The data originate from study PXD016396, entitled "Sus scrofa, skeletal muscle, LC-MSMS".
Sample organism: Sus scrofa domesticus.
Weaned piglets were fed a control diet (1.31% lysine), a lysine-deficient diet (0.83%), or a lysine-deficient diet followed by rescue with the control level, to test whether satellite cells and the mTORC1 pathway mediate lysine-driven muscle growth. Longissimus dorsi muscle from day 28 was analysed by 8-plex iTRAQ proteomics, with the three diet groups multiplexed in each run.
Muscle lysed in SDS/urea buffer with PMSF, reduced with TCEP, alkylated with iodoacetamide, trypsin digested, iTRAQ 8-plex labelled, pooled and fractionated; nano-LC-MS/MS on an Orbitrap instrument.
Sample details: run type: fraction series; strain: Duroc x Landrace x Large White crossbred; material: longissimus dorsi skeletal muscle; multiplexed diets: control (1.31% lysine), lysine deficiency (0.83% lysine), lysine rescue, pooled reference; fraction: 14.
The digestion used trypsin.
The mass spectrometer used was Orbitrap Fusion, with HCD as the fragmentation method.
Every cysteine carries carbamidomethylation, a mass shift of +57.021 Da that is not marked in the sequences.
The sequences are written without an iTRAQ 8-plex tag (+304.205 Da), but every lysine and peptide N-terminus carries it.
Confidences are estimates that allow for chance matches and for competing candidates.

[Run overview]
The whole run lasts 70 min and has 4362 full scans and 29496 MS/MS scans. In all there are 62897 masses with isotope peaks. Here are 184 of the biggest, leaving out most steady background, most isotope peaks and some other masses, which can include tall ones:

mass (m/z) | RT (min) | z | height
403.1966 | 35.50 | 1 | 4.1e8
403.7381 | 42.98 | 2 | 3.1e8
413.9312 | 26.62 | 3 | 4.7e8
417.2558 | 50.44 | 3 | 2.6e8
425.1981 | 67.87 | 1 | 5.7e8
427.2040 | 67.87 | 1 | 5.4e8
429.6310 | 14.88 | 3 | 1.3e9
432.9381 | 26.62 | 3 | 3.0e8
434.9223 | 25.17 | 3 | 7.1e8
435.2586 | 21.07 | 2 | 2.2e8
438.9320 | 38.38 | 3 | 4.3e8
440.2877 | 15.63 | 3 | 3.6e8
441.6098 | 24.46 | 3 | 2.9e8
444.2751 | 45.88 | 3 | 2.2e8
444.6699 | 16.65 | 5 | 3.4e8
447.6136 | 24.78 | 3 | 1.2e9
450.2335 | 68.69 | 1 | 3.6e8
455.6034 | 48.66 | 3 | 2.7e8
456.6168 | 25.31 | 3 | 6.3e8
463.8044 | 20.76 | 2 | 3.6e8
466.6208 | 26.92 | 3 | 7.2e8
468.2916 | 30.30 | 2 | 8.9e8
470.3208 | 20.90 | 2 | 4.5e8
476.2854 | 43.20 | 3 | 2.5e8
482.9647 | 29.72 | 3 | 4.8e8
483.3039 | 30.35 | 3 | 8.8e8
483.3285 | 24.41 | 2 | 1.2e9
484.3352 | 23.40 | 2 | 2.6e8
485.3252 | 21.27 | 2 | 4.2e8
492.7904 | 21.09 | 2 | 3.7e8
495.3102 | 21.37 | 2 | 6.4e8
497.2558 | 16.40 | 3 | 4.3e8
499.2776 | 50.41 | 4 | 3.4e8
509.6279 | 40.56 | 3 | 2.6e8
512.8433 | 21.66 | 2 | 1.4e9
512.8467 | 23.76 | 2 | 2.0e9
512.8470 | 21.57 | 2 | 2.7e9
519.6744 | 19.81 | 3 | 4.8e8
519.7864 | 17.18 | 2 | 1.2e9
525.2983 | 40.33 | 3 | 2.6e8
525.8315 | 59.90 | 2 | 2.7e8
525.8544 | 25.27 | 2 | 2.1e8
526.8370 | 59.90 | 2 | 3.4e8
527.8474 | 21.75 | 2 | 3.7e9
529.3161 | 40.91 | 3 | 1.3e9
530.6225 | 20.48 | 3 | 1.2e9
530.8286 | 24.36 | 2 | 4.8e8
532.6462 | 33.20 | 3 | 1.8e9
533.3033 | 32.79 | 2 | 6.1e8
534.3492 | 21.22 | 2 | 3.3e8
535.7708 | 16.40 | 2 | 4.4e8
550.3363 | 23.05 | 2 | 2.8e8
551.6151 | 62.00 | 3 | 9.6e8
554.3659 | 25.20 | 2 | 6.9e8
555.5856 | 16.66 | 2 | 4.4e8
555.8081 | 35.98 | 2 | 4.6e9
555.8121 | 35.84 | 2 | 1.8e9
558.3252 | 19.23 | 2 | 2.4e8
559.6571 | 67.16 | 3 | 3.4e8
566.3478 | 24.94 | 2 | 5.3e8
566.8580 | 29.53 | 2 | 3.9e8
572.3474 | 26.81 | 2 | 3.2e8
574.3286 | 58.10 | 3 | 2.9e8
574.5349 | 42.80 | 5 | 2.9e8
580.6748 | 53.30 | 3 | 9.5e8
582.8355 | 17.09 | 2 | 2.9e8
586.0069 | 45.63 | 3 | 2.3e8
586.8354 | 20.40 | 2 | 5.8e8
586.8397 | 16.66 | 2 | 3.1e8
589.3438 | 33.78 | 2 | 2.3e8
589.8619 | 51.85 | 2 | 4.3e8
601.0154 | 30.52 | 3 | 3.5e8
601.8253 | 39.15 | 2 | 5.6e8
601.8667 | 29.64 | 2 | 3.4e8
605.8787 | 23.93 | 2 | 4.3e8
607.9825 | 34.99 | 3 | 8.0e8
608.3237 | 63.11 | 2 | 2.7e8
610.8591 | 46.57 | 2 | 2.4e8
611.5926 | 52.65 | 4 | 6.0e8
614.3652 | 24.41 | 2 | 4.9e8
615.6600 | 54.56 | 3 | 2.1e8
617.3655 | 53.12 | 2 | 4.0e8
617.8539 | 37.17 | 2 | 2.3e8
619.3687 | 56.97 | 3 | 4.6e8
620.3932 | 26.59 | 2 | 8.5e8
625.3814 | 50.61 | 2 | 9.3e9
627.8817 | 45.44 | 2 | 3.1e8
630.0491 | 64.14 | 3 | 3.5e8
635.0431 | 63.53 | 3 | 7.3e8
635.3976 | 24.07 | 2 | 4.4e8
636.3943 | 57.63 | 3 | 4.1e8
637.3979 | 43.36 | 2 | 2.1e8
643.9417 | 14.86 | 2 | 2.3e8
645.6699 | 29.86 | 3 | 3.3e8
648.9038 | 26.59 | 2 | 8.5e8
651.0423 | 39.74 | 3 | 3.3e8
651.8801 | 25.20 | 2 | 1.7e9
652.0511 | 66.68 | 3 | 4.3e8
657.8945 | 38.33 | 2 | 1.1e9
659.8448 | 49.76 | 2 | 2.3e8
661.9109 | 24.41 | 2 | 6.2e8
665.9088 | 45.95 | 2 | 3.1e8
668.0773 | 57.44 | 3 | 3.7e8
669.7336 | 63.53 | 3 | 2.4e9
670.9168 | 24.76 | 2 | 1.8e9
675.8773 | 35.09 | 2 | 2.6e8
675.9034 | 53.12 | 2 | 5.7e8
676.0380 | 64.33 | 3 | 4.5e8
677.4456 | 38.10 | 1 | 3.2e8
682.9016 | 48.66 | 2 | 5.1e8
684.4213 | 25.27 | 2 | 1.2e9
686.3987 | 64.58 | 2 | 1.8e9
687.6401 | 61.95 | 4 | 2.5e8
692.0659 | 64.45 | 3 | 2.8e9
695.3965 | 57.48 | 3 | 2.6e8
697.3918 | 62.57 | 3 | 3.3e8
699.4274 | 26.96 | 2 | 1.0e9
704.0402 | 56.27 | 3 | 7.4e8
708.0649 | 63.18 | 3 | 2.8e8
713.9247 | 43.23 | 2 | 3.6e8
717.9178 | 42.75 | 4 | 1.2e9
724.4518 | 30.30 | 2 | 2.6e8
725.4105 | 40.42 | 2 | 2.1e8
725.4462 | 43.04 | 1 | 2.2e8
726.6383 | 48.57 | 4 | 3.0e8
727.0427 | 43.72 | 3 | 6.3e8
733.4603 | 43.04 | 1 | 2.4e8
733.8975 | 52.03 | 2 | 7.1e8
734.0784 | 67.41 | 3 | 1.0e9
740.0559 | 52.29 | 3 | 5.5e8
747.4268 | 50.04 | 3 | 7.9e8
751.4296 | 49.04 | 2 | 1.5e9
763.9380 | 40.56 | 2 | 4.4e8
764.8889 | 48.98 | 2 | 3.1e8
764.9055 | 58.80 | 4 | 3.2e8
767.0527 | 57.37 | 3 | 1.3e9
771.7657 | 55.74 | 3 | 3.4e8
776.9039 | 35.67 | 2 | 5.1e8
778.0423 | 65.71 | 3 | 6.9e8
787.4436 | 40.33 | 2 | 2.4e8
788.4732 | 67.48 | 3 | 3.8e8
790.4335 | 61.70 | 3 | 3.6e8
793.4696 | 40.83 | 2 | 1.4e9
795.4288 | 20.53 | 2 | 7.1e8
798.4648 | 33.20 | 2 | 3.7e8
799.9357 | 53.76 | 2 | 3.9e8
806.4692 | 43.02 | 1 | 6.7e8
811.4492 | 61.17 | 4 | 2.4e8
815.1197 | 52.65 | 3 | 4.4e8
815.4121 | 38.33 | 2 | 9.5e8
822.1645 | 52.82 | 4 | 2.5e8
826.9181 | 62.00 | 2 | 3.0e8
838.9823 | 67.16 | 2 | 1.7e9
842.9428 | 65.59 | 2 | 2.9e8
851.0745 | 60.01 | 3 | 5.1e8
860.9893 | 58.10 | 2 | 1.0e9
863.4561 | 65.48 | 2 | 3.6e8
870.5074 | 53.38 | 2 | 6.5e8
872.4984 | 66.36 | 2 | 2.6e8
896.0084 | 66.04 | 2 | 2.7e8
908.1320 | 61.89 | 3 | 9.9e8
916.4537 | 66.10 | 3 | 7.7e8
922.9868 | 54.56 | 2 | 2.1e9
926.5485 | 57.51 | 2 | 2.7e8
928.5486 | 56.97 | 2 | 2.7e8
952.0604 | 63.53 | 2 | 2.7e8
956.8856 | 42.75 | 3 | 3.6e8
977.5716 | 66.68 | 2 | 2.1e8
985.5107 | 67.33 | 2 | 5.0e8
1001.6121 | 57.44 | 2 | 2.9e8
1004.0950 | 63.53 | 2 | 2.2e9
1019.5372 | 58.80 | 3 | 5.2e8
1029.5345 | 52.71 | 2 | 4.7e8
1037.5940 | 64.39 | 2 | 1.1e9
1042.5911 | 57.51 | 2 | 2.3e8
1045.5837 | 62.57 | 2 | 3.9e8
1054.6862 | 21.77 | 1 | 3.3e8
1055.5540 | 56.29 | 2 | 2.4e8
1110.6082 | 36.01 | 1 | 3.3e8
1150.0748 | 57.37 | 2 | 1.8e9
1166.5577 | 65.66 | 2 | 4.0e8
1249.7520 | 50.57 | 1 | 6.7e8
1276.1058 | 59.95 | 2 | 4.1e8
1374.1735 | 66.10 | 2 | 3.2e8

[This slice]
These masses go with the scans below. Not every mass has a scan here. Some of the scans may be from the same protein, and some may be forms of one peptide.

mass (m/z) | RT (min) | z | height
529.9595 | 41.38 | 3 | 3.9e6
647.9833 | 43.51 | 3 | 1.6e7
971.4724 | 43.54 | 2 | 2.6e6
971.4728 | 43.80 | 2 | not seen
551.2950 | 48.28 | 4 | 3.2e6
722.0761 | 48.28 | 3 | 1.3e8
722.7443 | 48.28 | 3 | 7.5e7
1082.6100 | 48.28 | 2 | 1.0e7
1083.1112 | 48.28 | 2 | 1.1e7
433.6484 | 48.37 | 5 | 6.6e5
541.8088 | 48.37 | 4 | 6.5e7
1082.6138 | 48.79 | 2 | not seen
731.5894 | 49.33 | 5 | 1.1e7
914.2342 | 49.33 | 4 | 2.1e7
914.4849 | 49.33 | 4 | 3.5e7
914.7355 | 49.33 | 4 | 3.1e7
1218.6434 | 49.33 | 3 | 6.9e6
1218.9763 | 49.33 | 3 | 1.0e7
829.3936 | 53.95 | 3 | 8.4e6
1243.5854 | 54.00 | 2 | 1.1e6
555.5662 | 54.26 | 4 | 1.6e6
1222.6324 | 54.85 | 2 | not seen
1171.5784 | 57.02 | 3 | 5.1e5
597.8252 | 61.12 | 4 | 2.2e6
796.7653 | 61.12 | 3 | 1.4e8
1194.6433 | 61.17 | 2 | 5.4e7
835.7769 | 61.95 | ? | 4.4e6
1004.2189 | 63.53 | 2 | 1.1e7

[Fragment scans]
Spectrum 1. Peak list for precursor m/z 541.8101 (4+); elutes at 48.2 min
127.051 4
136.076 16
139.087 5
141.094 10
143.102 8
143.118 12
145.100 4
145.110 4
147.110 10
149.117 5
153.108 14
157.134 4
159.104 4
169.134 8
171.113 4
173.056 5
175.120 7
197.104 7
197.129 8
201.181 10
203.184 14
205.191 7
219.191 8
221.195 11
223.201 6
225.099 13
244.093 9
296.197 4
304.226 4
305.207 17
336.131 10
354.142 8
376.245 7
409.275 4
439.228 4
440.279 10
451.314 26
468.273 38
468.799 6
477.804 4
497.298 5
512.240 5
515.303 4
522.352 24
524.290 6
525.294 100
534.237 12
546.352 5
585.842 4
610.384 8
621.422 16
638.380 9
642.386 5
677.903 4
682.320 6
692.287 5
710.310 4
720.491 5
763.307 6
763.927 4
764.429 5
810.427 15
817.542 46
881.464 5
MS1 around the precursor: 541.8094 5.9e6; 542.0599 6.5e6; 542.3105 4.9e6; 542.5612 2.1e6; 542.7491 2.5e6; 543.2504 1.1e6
Fragment annotation: y1 = 451.31, y2 = 522.35, y3 = 621.42, y4 = 720.49, y5 = 817.54, y5 2+ = 409.28, y6 2+ = 477.80, y8 2+ = 585.84, y9 2+ = 642.39, y10 2+ = 677.90, y12 2+ = 763.93, b1 = 468.27, b2 = 525.29, b3 = 638.38, b5 = 810.43, b6 = 881.46, a1 = 440.28, a2 = 497.30, a3 = 610.38, internal-GI-CO = 143.12, internal-PV-CO = 169.13, internal-GI = 171.11, internal-GD = 173.06, internal-SH-CO = 197.10, internal-PV = 197.13, internal-SH = 225.10, internal-GDA = 244.09, internal-PVV = 296.20, internal-ESH-H2O = 336.13, internal-ESH = 354.14, imm(Y) = 136.08, y12 2+ isotope = 764.43
Best hit: YGIGDALESHPVVAK
Confidence: confident, 99%
Source protein: Titin (A0A480SN35)

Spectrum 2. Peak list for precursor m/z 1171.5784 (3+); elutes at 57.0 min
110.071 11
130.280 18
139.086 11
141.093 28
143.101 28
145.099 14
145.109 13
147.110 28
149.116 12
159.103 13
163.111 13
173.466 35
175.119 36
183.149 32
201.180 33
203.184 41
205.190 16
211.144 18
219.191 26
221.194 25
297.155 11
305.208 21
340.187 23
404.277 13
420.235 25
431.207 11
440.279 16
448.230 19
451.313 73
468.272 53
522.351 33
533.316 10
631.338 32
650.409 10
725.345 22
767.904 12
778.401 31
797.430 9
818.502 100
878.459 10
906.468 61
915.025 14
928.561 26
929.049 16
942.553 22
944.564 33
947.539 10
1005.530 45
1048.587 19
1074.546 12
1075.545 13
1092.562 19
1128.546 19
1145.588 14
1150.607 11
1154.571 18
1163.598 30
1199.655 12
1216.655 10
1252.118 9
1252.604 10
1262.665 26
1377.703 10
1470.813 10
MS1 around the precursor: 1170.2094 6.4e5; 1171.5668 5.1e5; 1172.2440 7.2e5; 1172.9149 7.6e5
Fragment annotation: y1 = 451.31, y2 = 522.35, y3 = 650.41, y5 = 818.50, y6 = 947.54, y7 = 1048.59, y11 2+ = 767.90, b1 = 468.27, b2 = 631.34, b3 = 778.40, b4 = 906.47, b5 = 1005.53, b6 = 1092.56, b7 = 1163.60, b8 = 1262.67, b6-H2O = 1074.55, b6-NH3 = 1075.55, b7-H2O = 1145.59, a1 = 440.28, internal-PI-CO = 183.15, internal-PI = 211.14, internal-PAQ = 297.16, internal-EPI = 340.19, intact tag = 305.21
Best hit: YYFQVSAVNCAGQGEPIEM(+15.99)TEPAQAK
Confidence: fairly confident, 85%
Also possible: YYFQVSAVNCAGQGEP(+15.99)IEMTEPAQAK (doubtful, 15%)
The fragments leave the site open.
Source protein: Titin (A0A480SN35)

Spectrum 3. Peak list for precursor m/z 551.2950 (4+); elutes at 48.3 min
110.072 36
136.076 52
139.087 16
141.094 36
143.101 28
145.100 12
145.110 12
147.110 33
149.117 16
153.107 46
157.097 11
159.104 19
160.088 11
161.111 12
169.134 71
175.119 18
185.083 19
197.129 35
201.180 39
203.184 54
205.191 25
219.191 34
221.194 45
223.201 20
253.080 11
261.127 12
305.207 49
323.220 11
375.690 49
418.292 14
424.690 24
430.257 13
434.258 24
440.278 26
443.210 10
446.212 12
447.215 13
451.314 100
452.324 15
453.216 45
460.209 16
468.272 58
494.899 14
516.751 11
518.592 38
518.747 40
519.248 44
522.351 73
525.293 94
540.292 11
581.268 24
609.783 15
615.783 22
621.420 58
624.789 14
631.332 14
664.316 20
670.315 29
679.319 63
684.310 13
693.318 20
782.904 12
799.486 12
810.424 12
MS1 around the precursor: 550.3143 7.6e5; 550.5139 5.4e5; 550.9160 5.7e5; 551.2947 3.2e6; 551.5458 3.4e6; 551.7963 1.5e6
Fragment annotation: none
Best hit: unassigned

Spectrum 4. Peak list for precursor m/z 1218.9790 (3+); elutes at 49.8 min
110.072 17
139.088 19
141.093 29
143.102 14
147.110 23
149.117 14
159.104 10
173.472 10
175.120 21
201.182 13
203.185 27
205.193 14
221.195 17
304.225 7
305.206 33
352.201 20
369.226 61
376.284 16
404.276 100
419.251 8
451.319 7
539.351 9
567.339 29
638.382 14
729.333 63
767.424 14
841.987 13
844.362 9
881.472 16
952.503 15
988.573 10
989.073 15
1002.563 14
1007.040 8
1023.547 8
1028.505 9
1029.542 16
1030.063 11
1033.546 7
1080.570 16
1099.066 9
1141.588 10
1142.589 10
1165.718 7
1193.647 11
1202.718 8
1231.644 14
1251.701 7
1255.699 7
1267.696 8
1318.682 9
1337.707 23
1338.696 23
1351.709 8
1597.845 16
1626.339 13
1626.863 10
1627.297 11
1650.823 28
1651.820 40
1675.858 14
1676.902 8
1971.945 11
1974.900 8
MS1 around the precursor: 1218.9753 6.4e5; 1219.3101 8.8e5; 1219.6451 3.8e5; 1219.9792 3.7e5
Fragment annotation: y1 = 175.12, y3 = 369.23, y6 = 729.33, y7 = 844.36, y10 = 1141.59, y12 = 1337.71, y15 = 1650.82, y18 = 1971.95, y23 2+ = 1351.71, b1 = 404.28, b2 = 567.34, b3 = 638.38, b4 = 767.42, b5 = 881.47, b6 = 952.50, b7 = 1023.55, b8 = 1080.57, b9 = 1193.65, b11 2+ = 841.99, b14 2+ = 1002.56, y3-NH3 = 352.20, a1 = 376.28, a2 = 539.35, imm(H) = 110.07, y10 isotope = 1142.59, y15 isotope = 1651.82
Best hit: VYAENAAGIGKPSHPSEPVLAIDACEPPR via the M+1 peak
Confidence: confident, 99%
Source protein: Titin (A0A480SN35)

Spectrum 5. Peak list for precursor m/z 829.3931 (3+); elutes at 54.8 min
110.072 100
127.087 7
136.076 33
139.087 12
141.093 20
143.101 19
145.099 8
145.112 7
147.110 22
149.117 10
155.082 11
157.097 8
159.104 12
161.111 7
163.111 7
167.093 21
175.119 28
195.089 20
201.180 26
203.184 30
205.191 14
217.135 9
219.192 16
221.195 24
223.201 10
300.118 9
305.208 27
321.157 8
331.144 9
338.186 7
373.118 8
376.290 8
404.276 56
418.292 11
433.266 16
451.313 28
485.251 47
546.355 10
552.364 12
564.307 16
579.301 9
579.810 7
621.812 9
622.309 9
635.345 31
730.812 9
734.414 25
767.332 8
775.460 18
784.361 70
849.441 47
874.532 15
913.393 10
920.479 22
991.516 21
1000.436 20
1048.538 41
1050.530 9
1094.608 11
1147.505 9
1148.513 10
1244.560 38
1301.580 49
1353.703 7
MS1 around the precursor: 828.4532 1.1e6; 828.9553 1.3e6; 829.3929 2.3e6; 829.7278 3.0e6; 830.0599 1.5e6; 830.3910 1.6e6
Fragment annotation: y1 = 175.12, y2 = 338.19, y3 = 485.25, y6 = 784.36, y7 = 913.39, y8 = 1000.44, y9 = 1147.51, y10 = 1244.56, y11 = 1301.58, b1 = 404.28, b2 = 564.31, b3 = 635.35, b4 = 734.41, b5 = 849.44, b6 = 920.48, b7 = 991.52, b8 = 1048.54, b10 2+ = 621.81, y2-NH3 = 321.16, y6-NH3 = 767.33, a1 = 376.29, internal-GP-CO = 127.09, internal-GP = 155.08, internal-GH-CO = 167.09, internal-GH = 195.09, internal-PSD = 300.12, internal-CAV = 331.14, imm(H) = 110.07, imm(Y) = 136.08, b10 2+ isotope = 622.31, y9 isotope = 1148.51
Best hit: VCAVN(+0.98)AAGHGPFSEPSDFYR
Confidence: confident, 99%
Source protein: Titin (A0A480SN35)

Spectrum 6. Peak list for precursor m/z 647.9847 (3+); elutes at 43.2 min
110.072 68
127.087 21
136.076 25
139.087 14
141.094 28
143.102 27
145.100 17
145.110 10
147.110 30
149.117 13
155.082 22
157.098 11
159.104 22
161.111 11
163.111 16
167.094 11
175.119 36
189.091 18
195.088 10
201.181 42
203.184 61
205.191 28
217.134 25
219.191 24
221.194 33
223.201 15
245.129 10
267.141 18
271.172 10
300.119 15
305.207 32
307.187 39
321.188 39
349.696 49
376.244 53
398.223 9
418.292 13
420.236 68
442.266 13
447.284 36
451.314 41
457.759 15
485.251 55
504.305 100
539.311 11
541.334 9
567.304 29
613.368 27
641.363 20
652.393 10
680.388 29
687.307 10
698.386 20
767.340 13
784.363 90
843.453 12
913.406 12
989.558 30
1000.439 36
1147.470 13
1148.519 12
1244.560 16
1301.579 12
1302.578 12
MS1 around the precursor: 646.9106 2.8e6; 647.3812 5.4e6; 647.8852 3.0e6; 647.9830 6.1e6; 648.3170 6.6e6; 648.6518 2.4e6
Against scan 5, the neutral mass is about 544.23 Da lighter. The peaks in common include scan 5's y1, y3, y6, y7, y8, y10 and y11. Shifted by that mass, divided by the ion's charge: that scan's b6 to 376.24 (b1 here), b7 to 447.28 (b2 here), b8 to 504.31 (b3 here), b10 2+ to 349.70 (b5 2+ here).
Fragment annotation: y1 = 175.12, y3 = 485.25, y5 = 687.31, y6 = 784.36, y7 = 913.41, y8 = 1000.44, y10 = 1244.56, y11 = 1301.58, b1 = 376.24, b2 = 447.28, b3 = 504.31, b4 = 641.36, b4 2+ = 321.19, b5 = 698.39, b5 2+ = 349.70, b6 2+ = 398.22, y6-NH3 = 767.34, b5-H2O = 680.39, a4 = 613.37, internal-GP-CO = 127.09, internal-GP = 155.08, internal-GH-CO = 167.09, internal-GH = 195.09, internal-PF-CO = 217.13, internal-PF = 245.13, internal-PSD = 300.12, imm(H) = 110.07, imm(Y) = 136.08, y11 isotope = 1302.58
Best hit: AAGHGPFSEPSDFYR
Confidence: confident, 99%
Source protein: Titin (A0A480SN35)

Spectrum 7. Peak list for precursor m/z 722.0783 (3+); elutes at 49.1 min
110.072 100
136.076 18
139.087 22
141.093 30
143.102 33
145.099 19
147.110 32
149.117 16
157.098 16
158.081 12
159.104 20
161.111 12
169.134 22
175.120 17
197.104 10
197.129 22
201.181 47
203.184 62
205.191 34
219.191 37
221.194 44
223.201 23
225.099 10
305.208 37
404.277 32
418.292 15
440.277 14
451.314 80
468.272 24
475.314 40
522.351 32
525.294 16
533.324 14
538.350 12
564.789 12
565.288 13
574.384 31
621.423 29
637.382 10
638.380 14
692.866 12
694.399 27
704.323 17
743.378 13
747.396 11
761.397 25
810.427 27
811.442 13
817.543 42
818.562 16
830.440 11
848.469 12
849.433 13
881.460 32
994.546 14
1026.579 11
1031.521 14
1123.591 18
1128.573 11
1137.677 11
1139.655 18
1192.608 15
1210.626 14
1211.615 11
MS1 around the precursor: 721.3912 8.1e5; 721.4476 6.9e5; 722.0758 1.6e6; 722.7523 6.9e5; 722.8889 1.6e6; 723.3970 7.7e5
Same neutral mass as scan 1, at another charge. Recurring here: scan 1's b2, b3, b5, b6, y1, y2, y3 and y5.
Fragment annotation: y1 = 451.31, y2 = 522.35, y3 = 621.42, y5 = 817.54, b1 = 468.27, b2 = 525.29, b3 = 638.38, b5 = 810.43, b6 = 881.46, b7 = 994.55, b8 = 1123.59, b9 = 1210.63, b9-H2O = 1192.61, a1 = 440.28, imm(H) = 110.07, imm(Y) = 136.08
Best hit: YGIGDALESHPVVAK
Confidence: confident, 99%
Source protein: Titin (A0A480SN35)

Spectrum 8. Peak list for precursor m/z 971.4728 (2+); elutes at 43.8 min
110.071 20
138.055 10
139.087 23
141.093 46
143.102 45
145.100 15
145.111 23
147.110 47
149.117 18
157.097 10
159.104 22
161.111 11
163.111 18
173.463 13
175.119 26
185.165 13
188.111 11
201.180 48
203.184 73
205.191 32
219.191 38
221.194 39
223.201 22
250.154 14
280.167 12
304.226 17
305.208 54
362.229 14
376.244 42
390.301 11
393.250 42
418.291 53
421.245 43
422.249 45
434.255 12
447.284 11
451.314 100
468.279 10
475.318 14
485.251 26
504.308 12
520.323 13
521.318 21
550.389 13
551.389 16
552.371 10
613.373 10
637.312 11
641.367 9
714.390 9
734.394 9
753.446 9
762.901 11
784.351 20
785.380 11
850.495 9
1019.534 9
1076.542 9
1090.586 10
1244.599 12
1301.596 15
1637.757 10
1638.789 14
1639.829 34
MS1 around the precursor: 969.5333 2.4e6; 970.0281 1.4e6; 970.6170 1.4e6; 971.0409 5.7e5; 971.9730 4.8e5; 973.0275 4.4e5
Same neutral mass as scan 6, in a different charge state. Shared peaks include scan 6's b1, b2, b3, b4, y1, y3, y6 and y11.
Fragment annotation: y1 = 175.12, y3 = 485.25, y6 = 784.35, y11 = 1301.60, b1 = 376.24, b2 = 447.28, b3 = 504.31, b4 = 641.37, a4 = 613.37, imm(H) = 110.07
Best hit: AAGHGPFSEPSDFYR
Confidence: leaning, 70%
Source protein: Titin (A0A480SN35), if the peptide is right

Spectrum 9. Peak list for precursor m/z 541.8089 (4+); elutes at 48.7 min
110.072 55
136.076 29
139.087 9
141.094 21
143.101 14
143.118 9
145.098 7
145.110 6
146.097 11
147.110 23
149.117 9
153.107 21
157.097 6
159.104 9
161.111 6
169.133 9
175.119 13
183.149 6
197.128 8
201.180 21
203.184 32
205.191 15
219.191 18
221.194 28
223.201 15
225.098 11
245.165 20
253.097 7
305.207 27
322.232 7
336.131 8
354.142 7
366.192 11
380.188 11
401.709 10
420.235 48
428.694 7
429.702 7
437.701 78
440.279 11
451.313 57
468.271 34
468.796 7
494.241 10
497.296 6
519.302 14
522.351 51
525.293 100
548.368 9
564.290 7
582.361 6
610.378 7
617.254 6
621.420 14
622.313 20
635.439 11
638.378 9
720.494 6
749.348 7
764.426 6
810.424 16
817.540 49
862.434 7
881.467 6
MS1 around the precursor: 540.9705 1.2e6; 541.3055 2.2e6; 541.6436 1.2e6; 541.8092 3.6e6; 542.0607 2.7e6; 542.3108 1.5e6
The same precursor as scan 1. Shared peaks include scan 1's b3, b5, b6, y1, y2, y3, y4 and y5.
Fragment annotation: y1 = 451.31, y2 = 522.35, y3 = 621.42, y4 = 720.49, y5 = 817.54, b1 = 468.27, b2 = 525.29, b3 = 638.38, b5 = 810.42, b6 = 881.47, a1 = 440.28, a2 = 497.30, a3 = 610.38, imm(H) = 110.07, imm(Y) = 136.08
Best hit: YGIGDALESHPVVAK
Confidence: confident, 99%
Source protein: Titin (A0A480SN35)

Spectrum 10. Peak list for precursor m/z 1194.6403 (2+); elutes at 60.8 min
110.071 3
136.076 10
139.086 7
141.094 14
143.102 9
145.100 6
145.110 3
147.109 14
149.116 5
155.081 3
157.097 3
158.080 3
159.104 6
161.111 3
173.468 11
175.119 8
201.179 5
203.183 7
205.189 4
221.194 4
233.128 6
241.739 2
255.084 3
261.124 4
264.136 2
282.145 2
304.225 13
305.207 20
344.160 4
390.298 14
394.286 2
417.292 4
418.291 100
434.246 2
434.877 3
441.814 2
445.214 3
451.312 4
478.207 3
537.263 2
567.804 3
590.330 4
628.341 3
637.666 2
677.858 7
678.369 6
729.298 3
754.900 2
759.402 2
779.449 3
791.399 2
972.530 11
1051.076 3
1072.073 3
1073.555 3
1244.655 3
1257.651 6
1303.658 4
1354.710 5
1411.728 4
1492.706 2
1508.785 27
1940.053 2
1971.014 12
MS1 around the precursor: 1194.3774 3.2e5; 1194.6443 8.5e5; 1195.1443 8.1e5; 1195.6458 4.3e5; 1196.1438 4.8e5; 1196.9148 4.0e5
Fragment annotation: y1 = 175.12, y5 = 590.33, y8 = 972.53, y9 = 1073.56, y11 = 1257.65, y12 = 1354.71, y12 2+ = 677.86, y13 = 1411.73, y14 = 1508.79, y14 2+ = 754.90, y18 = 1971.01, b1 = 418.29, b4 = 779.45, a1 = 390.30, internal-PG = 155.08, internal-PY-CO = 233.13, internal-PY = 261.12, internal-PPS-H2O = 264.14, internal-PPS = 282.15, internal-PGPPST = 537.26, imm(Y) = 136.08
Best hit: LPYTTPGPPSTPWVTNVTR
Confidence: confident, 99%
Source protein: Titin (A0A480SN35)

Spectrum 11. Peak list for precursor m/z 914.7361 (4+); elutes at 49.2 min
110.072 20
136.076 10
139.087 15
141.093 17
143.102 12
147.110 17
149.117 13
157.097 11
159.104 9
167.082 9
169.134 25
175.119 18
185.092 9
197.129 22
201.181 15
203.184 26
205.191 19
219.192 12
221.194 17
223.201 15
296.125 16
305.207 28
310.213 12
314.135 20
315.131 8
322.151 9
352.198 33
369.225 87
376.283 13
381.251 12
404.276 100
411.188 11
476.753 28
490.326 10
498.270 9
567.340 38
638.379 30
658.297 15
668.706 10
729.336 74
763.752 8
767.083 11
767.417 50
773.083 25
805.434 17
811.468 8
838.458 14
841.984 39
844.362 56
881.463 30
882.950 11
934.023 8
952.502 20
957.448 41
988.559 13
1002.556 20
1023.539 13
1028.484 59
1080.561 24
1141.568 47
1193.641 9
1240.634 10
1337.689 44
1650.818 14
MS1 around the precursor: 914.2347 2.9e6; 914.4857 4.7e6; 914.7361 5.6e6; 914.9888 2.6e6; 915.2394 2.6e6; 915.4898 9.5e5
Fragment annotation: y1 = 175.12, y3 = 369.23, y4 = 498.27, y5 = 658.30, y6 = 729.34, y7 = 844.36, y8 = 957.45, y9 = 1028.48, y10 = 1141.57, y11 = 1240.63, y12 = 1337.69, y15 = 1650.82, b1 = 404.28, b2 = 567.34, b3 = 638.38, b4 = 767.42, b5 = 881.46, b6 = 952.50, b7 = 1023.54, b8 = 1080.56, b9 = 1193.64, b11 2+ = 841.98, b13 2+ = 934.02, b14 2+ = 1002.56, b14 3+ = 668.71, b17 3+ = 773.08, b18 3+ = 805.43, b19 3+ = 838.46, y3-NH3 = 352.20, a1 = 376.28, internal-PS-CO = 157.10, internal-PS-H2O = 167.08, internal-PV-CO = 169.13, internal-PS = 185.09, internal-PV = 197.13, internal-PSE-H2O = 296.13, internal-PVL = 310.21, internal-PSE = 314.14, internal-AEN = 315.13, internal-PSH = 322.15, internal-PVLA = 381.25, internal-PSEP = 411.19, internal-GK = 490.33, imm(H) = 110.07, imm(Y) = 136.08
Best hit: VYAENAAGIGKPSHPSEPVLAIDACEPPR via the M+2 peak
Confidence: confident, 99%
Source protein: Titin (A0A480SN35)

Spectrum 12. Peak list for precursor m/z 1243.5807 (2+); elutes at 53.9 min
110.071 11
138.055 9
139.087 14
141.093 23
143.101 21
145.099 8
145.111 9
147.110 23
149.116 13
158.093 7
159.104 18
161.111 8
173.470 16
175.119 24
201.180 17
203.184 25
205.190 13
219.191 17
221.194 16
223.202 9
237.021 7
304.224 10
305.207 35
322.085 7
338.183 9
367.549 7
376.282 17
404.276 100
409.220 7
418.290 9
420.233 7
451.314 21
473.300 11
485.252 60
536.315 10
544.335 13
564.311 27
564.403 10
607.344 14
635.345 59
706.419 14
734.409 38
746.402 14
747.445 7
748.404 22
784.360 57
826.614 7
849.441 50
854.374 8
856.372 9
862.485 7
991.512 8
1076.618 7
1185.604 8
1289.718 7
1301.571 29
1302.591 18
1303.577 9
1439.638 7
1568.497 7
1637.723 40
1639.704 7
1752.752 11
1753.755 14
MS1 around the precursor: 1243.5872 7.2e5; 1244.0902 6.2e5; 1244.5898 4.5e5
The same neutral mass as scan 5, in a different charge state. Recurring here: scan 5's b4, b5, b7, y1, y2, y3, y6 and y11.
Fragment annotation: y1 = 175.12, y2 = 338.18, y3 = 485.25, y6 = 784.36, y11 = 1301.57, y15 = 1637.72, y16 = 1752.75, b1 = 404.28, b2 = 564.31, b3 = 635.35, b4 = 734.41, b5 = 849.44, b7 = 991.51, b9 = 1185.60, y1-NH3 = 158.09, a1 = 376.28, a2 = 536.32, a3 = 607.34, a4 = 706.42, imm(H) = 110.07, y16 isotope = 1753.76
Best hit: VCAVN(+0.98)AAGHGPFSEPSDFYR
Confidence: confident, 99%
Source protein: Titin (A0A480SN35)

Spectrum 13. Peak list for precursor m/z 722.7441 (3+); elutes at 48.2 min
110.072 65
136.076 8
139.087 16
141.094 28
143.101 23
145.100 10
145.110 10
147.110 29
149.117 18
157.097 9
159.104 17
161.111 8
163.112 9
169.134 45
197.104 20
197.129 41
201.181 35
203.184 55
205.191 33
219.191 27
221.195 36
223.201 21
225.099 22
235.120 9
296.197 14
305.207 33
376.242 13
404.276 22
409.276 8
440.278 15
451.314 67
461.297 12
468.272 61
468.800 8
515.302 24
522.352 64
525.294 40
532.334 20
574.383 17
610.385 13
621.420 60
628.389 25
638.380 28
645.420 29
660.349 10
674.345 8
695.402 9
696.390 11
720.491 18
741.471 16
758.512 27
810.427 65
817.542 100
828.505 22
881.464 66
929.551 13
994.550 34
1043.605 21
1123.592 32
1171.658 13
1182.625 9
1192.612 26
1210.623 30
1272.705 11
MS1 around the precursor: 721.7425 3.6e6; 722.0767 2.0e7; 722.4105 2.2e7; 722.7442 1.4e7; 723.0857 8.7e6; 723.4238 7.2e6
Fragment annotation: y1 = 451.31, y2 = 522.35, y3 = 621.42, y4 = 720.49, y5 = 817.54, y5 2+ = 409.28, b1 = 468.27, b2 = 525.29, b3 = 638.38, b4 = 695.40, b5 = 810.43, b6 = 881.46, b7 = 994.55, b8 = 1123.59, b9 = 1210.62, b10 2+ = 674.35, b9-H2O = 1192.61, a1 = 440.28, a3 = 610.39, a9 = 1182.63, internal-PV-CO = 169.13, internal-SH-CO = 197.10, internal-PV = 197.13, internal-SH = 225.10, internal-HP = 235.12, internal-PVV = 296.20, imm(H) = 110.07, imm(Y) = 136.08
Best hit: YGIGDALESHPVVAK via the M+2 peak
Confidence: confident, 99%
Source protein: Titin (A0A480SN35)

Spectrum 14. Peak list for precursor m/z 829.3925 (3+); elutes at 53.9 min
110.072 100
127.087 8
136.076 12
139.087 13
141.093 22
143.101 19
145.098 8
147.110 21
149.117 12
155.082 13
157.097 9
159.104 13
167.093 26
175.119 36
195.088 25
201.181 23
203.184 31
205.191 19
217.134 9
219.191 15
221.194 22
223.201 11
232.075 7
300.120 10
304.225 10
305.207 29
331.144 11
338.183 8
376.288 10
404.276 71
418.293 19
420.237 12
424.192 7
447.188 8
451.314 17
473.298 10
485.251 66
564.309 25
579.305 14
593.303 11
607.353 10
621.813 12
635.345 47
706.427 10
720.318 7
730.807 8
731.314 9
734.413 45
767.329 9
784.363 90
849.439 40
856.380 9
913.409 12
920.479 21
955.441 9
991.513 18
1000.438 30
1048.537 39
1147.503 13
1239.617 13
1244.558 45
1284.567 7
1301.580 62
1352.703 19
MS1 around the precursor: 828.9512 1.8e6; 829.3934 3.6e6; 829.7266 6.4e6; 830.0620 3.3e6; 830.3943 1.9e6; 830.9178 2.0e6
The same precursor as scan 5. The peaks in common include that scan's y2, y3, y6, y7, y8, y9, y10 and y11.
Fragment annotation: y1 = 175.12, y2 = 338.18, y3 = 485.25, y6 = 784.36, y7 = 913.41, y8 = 1000.44, y9 = 1147.50, y10 = 1244.56, y11 = 1301.58, b1 = 404.28, b2 = 564.31, b3 = 635.35, b4 = 734.41, b5 = 849.44, b6 = 920.48, b7 = 991.51, b8 = 1048.54, b9 2+ = 593.30, b10 2+ = 621.81, y6-NH3 = 767.33, y11-NH3 = 1284.57, a1 = 376.29, a3 = 607.35, internal-GP-CO = 127.09, internal-GP = 155.08, internal-GH-CO = 167.09, internal-GH = 195.09, internal-CA = 232.08, internal-PSD = 300.12, internal-CAV = 331.14, internal-PSDF = 447.19, imm(H) = 110.07, imm(Y) = 136.08
Best hit: VCAVN(+0.98)AAGHGPFSEPSDFYR
Confidence: confident, 99%
Source protein: Titin (A0A480SN35)

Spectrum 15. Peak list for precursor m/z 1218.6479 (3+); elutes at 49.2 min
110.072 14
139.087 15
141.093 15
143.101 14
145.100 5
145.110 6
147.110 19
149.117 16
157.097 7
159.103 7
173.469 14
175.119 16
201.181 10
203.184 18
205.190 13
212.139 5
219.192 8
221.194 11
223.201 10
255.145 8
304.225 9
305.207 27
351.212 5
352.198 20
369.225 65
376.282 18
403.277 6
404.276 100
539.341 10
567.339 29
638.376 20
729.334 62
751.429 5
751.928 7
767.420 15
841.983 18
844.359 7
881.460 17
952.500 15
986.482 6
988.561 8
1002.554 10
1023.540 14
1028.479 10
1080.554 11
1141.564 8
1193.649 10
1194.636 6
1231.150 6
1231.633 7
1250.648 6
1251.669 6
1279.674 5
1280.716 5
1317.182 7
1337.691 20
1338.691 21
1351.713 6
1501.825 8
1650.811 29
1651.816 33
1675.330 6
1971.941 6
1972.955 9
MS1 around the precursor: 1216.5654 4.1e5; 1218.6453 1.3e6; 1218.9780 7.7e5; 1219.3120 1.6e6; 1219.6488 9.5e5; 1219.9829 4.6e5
Fragment annotation: y1 = 175.12, y3 = 369.23, y6 = 729.33, y7 = 844.36, y9 = 1028.48, y10 = 1141.56, y12 = 1337.69, y15 = 1650.81, y18 = 1971.94, y18 2+ = 986.48, y20 2+ = 1231.15, y23 2+ = 1351.71, b1 = 404.28, b2 = 567.34, b3 = 638.38, b4 = 767.42, b5 = 881.46, b6 = 952.50, b7 = 1023.54, b8 = 1080.55, b9 = 1193.65, b10 = 1250.65, b11 2+ = 841.98, b14 2+ = 1002.55, y2-NH3 = 255.15, y3-H2O = 351.21, y3-NH3 = 352.20, a1 = 376.28, a2 = 539.34, imm(H) = 110.07, y12 isotope = 1338.69, y15 isotope = 1651.82, y18 isotope = 1972.96
Best hit: VYAENAAGIGKPSHPSEPVLAIDACEPPR
Confidence: confident, 99%
Source protein: Titin (A0A480SN35)

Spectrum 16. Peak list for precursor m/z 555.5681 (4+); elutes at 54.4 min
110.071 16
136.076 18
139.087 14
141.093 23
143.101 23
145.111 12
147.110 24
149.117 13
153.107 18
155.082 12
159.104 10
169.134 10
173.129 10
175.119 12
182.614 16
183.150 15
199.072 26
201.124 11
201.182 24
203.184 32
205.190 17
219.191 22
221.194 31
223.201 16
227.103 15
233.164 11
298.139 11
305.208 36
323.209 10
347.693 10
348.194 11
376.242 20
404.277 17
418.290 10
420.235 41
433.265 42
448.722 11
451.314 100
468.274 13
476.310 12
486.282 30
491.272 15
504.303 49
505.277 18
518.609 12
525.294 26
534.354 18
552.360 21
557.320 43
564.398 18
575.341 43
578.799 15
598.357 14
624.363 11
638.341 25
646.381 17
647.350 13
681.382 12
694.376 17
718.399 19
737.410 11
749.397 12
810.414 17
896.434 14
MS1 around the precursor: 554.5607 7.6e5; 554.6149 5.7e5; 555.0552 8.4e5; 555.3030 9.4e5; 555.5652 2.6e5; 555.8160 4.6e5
Fragment annotation: y1 = 451.31, y2 = 552.36, b1 = 420.24, b2 = 491.27, b3 = 638.34, b4 = 737.41, y2-H2O = 534.35, y8-NH3 2+ = 557.32, intact tag = 305.21
Best hit: N(+0.98)AFVTPGPPGVPEVTK
Confidence: tentative, 55%
Source protein: Titin (A0A480SN35), if the peptide is right

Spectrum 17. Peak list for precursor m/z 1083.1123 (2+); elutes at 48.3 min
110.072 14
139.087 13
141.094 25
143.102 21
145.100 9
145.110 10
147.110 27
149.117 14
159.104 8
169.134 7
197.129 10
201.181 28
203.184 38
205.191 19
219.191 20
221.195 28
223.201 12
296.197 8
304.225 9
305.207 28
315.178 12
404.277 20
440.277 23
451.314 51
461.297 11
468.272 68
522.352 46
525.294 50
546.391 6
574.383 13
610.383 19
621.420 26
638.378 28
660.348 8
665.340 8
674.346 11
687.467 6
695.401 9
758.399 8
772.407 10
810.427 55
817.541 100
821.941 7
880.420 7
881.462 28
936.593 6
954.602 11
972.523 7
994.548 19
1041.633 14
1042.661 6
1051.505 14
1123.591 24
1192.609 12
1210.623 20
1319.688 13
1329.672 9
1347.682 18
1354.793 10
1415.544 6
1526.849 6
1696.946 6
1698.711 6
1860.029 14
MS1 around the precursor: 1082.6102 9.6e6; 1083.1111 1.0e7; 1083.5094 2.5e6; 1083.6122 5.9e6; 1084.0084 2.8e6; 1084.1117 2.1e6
Fragment annotation: y1 = 451.31, y2 = 522.35, y3 = 621.42, y5 = 817.54, y6 = 954.60, y7 = 1041.63, y10 = 1354.79, y12 = 1526.85, y14 = 1696.95, b1 = 468.27, b2 = 525.29, b3 = 638.38, b4 = 695.40, b5 = 810.43, b6 = 881.46, b7 = 994.55, b8 = 1123.59, b9 = 1210.62, b10 = 1347.68, b10 2+ = 674.35, b12 2+ = 772.41, b13 2+ = 821.94, b9-H2O = 1192.61, b10-H2O = 1329.67, b10-H2O 2+ = 665.34, a1 = 440.28, a3 = 610.38, a10 = 1319.69, internal-PV-CO = 169.13, internal-PV = 197.13, internal-PVV = 296.20, imm(H) = 110.07
Best hit: YGIGDALESHPVVAK via the M+1 peak
Confidence: confident, 99%
Source protein: Titin (A0A480SN35)

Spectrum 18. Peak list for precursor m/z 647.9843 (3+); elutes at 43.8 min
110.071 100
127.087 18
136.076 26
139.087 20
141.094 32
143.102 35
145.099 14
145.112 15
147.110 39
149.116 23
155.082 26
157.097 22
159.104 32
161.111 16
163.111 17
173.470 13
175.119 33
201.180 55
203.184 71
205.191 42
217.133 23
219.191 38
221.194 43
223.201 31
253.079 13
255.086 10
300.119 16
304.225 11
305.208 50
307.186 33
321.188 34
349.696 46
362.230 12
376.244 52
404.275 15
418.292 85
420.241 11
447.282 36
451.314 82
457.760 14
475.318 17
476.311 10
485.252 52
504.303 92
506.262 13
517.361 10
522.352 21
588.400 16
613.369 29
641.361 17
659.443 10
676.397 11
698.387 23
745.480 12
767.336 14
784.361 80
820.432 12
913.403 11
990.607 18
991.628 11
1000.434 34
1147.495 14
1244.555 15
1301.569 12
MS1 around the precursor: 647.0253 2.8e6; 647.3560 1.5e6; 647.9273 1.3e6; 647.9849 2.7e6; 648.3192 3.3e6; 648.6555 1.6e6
Same precursor as scan 6. Recurring here: scan 6's b5 2+, y1, y3, y6, y7, y8, y10 and y11.
Fragment annotation: y1 = 175.12, y3 = 485.25, y6 = 784.36, y7 = 913.40, y8 = 1000.43, y9 = 1147.50, y10 = 1244.56, y11 = 1301.57, b1 = 376.24, b2 = 447.28, b3 = 504.30, b4 = 641.36, b4 2+ = 321.19, b5 = 698.39, b5 2+ = 349.70, y6-NH3 = 767.34, b8-H2O 2+ = 506.26, a3 = 476.31, a4 = 613.37, internal-PSD = 300.12, imm(H) = 110.07, imm(Y) = 136.08
Best hit: AAGHGPFSEPSDFYR
Confidence: confident, 99%
Source protein: Titin (A0A480SN35)

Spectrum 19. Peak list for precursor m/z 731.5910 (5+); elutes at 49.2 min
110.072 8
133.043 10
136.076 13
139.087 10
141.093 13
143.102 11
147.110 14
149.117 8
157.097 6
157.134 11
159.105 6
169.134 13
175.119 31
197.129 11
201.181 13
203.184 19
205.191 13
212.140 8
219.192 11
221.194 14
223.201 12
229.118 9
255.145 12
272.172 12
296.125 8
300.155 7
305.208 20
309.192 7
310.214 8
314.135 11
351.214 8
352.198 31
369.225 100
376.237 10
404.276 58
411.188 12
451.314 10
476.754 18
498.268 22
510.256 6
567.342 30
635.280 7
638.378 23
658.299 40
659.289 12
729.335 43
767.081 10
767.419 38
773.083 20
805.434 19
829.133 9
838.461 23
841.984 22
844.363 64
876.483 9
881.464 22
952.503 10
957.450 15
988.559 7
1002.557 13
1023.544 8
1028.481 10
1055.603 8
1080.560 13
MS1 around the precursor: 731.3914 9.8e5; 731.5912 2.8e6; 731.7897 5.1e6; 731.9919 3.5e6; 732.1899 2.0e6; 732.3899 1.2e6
Same neutral mass as scan 15, in a different charge state and at about the same time. Recurring here: that scan's b8, b11 2+, b14 2+, y1, y3, y6, y7 and y9.
Fragment annotation: y1 = 175.12, y2 = 272.17, y3 = 369.23, y4 = 498.27, y5 = 658.30, y6 = 729.34, y7 = 844.36, y8 = 957.45, y9 = 1028.48, b1 = 404.28, b2 = 567.34, b3 = 638.38, b4 = 767.42, b5 = 881.46, b6 = 952.50, b7 = 1023.54, b8 = 1080.56, b11 2+ = 841.98, b14 2+ = 1002.56, b17 3+ = 773.08, b18 3+ = 805.43, b19 3+ = 838.46, y2-NH3 = 255.15, y3-H2O = 351.21, y3-NH3 = 352.20, internal-PV-CO = 169.13, internal-PV = 197.13, internal-ID = 229.12, internal-PSE-H2O = 296.13, internal-AID = 300.16, internal-PVL = 310.21, internal-PSE = 314.14, internal-PSEP = 411.19, internal-PSEPV = 510.26, internal-PSHPSE = 635.28, imm(H) = 110.07, imm(C(cam)) = 133.04, imm(Y) = 136.08
Best hit: VYAENAAGIGKPSHPSEPVLAIDACEPPR
Confidence: confident, 99%
Source protein: Titin (A0A480SN35)

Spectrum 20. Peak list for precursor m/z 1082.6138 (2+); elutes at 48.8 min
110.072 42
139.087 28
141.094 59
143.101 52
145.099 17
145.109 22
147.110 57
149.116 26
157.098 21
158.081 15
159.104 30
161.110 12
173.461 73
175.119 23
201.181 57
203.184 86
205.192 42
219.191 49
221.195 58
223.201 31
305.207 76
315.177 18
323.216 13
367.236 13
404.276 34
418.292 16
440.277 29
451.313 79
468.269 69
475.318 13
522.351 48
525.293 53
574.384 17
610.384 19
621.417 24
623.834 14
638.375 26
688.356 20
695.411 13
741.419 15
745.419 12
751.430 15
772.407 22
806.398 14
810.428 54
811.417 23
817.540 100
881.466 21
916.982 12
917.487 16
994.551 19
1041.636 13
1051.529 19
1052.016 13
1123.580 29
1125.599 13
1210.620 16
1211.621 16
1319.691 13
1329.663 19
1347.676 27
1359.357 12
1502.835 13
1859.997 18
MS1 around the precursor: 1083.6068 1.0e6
The same neutral mass as scan 7, in a different charge state and at about the same time. The peaks in common include that scan's b6, b7, b8, b9, y1, y2, y3 and y5.
Fragment annotation: y1 = 451.31, y2 = 522.35, y3 = 621.42, y5 = 817.54, y7 = 1041.64, b1 = 468.27, b2 = 525.29, b3 = 638.38, b4 = 695.41, b5 = 810.43, b6 = 881.47, b7 = 994.55, b8 = 1123.58, b9 = 1210.62, b10 = 1347.68, b12 2+ = 772.41, b10-H2O = 1329.66, a1 = 440.28, a3 = 610.38, imm(H) = 110.07, b9 isotope = 1211.62
Best hit: YGIGDALESHPVVAK
Confidence: confident, 99%
Source protein: Titin (A0A480SN35)

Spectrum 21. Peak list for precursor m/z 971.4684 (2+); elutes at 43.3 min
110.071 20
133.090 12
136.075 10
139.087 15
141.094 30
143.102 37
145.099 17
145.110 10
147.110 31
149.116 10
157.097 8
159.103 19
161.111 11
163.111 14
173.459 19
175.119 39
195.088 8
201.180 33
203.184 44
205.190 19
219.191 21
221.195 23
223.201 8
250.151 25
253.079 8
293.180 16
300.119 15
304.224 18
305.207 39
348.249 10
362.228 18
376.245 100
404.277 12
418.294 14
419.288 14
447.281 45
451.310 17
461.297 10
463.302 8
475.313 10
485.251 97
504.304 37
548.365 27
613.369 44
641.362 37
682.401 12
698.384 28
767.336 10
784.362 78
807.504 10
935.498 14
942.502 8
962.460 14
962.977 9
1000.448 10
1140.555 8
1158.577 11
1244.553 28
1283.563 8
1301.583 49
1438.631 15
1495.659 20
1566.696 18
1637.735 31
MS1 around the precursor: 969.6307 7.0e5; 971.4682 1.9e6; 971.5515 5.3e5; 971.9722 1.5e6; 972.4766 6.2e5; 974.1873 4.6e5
Same neutral mass as scan 18, at another charge and at about the same time. The peaks in common include that scan's b4, b5, y1, y3, y6, y8, y10 and y11.
Fragment annotation: y1 = 175.12, y3 = 485.25, y6 = 784.36, y8 = 1000.45, y10 = 1244.55, y11 = 1301.58, y12 = 1438.63, y13 = 1495.66, y14 = 1566.70, b1 = 376.25, b2 = 447.28, b3 = 504.30, b4 = 641.36, b5 = 698.38, b7 = 942.50, b9 = 1158.58, y6-NH3 = 767.34, y11-H2O = 1283.56, b9-H2O = 1140.56, a1 = 348.25, a2 = 419.29, a4 = 613.37, parent-H2O 2+ = 962.46, parent-NH3 2+ = 962.98, internal-GH = 195.09, internal-PSD = 300.12, imm(H) = 110.07, imm(Y) = 136.08
Best hit: AAGHGPFSEPSDFYR
Confidence: confident, 99%
Source protein: Titin (A0A480SN35)

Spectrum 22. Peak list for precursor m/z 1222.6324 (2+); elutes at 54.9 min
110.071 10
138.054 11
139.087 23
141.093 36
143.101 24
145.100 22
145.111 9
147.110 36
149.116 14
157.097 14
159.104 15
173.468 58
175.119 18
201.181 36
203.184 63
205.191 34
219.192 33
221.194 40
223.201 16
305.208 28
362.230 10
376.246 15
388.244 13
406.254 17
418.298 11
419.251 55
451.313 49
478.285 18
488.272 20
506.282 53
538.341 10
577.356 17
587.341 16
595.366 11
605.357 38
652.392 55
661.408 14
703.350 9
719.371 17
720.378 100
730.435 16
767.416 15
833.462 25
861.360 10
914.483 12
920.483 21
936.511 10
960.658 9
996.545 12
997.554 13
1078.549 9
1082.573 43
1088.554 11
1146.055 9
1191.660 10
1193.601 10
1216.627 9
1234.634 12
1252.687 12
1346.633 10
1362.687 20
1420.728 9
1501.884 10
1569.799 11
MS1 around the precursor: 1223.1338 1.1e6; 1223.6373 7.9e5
Fragment annotation: y1 = 451.31, y2 = 538.34, y3 = 595.37, y4 = 652.39, y5 = 767.42, y6 = 914.48, y8 = 1082.57, b1 = 419.25, b2 = 506.28, b3 = 605.36, b4 = 720.38, b5 = 833.46, b6 = 920.48, b8 = 1234.63, b9 = 1362.69, y9-NH3 = 1193.60, b2-H2O = 488.27, b3-H2O = 587.34, b4-NH3 = 703.35, b7-H2O = 1088.55, b8-H2O = 1216.63, a2 = 478.29, a3 = 577.36, intact tag = 305.21
Best hit: NSVN(+0.98)LSWQQPAFDGGSK
Confidence: confident, 99%
Source protein: Titin (A0A480SN35)

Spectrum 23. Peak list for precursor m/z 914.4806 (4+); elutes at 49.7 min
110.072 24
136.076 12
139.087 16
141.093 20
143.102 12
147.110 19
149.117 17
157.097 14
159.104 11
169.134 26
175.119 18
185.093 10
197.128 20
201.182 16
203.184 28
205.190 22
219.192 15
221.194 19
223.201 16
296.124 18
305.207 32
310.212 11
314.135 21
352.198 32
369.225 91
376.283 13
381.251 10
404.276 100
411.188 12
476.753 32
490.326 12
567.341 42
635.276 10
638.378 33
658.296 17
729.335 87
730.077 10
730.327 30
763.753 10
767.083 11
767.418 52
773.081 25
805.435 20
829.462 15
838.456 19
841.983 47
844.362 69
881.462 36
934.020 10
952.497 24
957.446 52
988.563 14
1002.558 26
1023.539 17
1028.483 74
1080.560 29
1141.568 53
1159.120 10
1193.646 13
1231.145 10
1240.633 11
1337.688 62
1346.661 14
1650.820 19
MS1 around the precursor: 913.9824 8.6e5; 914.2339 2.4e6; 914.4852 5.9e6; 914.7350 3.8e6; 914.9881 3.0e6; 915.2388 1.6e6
Fragment annotation: y1 = 175.12, y3 = 369.23, y5 = 658.30, y6 = 729.34, y7 = 844.36, y8 = 957.45, y9 = 1028.48, y10 = 1141.57, y11 = 1240.63, y12 = 1337.69, y15 = 1650.82, y20 2+ = 1231.15, b1 = 404.28, b2 = 567.34, b3 = 638.38, b4 = 767.42, b5 = 881.46, b6 = 952.50, b7 = 1023.54, b8 = 1080.56, b9 = 1193.65, b11 2+ = 841.98, b13 2+ = 934.02, b14 2+ = 1002.56, b16 3+ = 730.08, b17 2+ = 1159.12, b17 3+ = 773.08, b18 3+ = 805.44, b19 3+ = 838.46, y3-NH3 = 352.20, a1 = 376.28, internal-PS-CO = 157.10, internal-PV-CO = 169.13, internal-PS = 185.09, internal-PV = 197.13, internal-PSE-H2O = 296.12, internal-PVL = 310.21, internal-PSE = 314.14, internal-PVLA = 381.25, internal-PSEP = 411.19, internal-GK = 490.33, internal-PSHPSE = 635.28, imm(H) = 110.07, imm(Y) = 136.08
Best hit: VYAENAAGIGKPSHPSEPVLAIDACEPPR via the M+1 peak
Confidence: confident, 99%
Source protein: Titin (A0A480SN35)

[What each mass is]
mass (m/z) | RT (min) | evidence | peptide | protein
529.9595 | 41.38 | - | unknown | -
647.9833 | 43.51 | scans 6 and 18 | AAGHGPFSEPSDFYR | Titin (A0A480SN35)
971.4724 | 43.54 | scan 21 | AAGHGPFSEPSDFYR | Titin (A0A480SN35)
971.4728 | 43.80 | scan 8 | AAGHGPFSEPSDFYR (uncertain) | Titin (A0A480SN35), if the peptide is right
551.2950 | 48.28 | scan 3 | unknown | -
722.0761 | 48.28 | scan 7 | YGIGDALESHPVVAK | Titin (A0A480SN35)
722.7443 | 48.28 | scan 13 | YGIGDALESHPVVAK via the M+2 peak | Titin (A0A480SN35)
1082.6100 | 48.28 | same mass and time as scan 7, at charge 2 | YGIGDALESHPVVAK | Titin (A0A480SN35)
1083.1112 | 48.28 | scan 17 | YGIGDALESHPVVAK via the M+1 peak | Titin (A0A480SN35)
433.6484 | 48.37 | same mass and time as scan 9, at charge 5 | YGIGDALESHPVVAK | Titin (A0A480SN35)
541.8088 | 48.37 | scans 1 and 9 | YGIGDALESHPVVAK | Titin (A0A480SN35)
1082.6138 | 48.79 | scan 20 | YGIGDALESHPVVAK | Titin (A0A480SN35)
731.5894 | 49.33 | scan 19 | VYAENAAGIGKPSHPSEPVLAIDACEPPR | Titin (A0A480SN35)
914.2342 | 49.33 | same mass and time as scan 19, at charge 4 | VYAENAAGIGKPSHPSEPVLAIDACEPPR | Titin (A0A480SN35)
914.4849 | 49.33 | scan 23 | VYAENAAGIGKPSHPSEPVLAIDACEPPR via the M+1 peak | Titin (A0A480SN35)
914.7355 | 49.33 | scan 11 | VYAENAAGIGKPSHPSEPVLAIDACEPPR via the M+2 peak | Titin (A0A480SN35)
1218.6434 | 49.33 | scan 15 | VYAENAAGIGKPSHPSEPVLAIDACEPPR | Titin (A0A480SN35)
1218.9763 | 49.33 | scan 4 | VYAENAAGIGKPSHPSEPVLAIDACEPPR via the M+1 peak | Titin (A0A480SN35)
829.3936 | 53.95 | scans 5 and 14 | VCAVN(+0.98)AAGHGPFSEPSDFYR | Titin (A0A480SN35)
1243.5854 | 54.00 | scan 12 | VCAVN(+0.98)AAGHGPFSEPSDFYR | Titin (A0A480SN35)
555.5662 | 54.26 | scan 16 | N(+0.98)AFVTPGPPGVPEVTK (uncertain) | Titin (A0A480SN35), if the peptide is right
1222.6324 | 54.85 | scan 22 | NSVN(+0.98)LSWQQPAFDGGSK | Titin (A0A480SN35)
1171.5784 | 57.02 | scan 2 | YYFQVSAVNCAGQGEPIEM(+15.99)TEPAQAK (site uncertain) | Titin (A0A480SN35)
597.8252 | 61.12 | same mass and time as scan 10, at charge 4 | LPYTTPGPPSTPWVTNVTR | Titin (A0A480SN35)
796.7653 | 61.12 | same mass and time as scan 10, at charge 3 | LPYTTPGPPSTPWVTNVTR | Titin (A0A480SN35)
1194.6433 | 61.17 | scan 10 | LPYTTPGPPSTPWVTNVTR | Titin (A0A480SN35)
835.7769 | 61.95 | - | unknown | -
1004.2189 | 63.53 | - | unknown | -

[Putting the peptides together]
- Scans 1, 2, 4, 5, 6, 7, 9, 10, 11, 12, 13, 14, 15, 17, 18, 19, 20, 21, 22 and 23: 7 peptides of Titin (A0A480SN35). These scans cover residues 21440-21458, 21519-21547, 21557-21573, 21821-21835, 21915-21934 and 22013-22038 of its 28113 residues. Scans 8 and 16 may belong here too.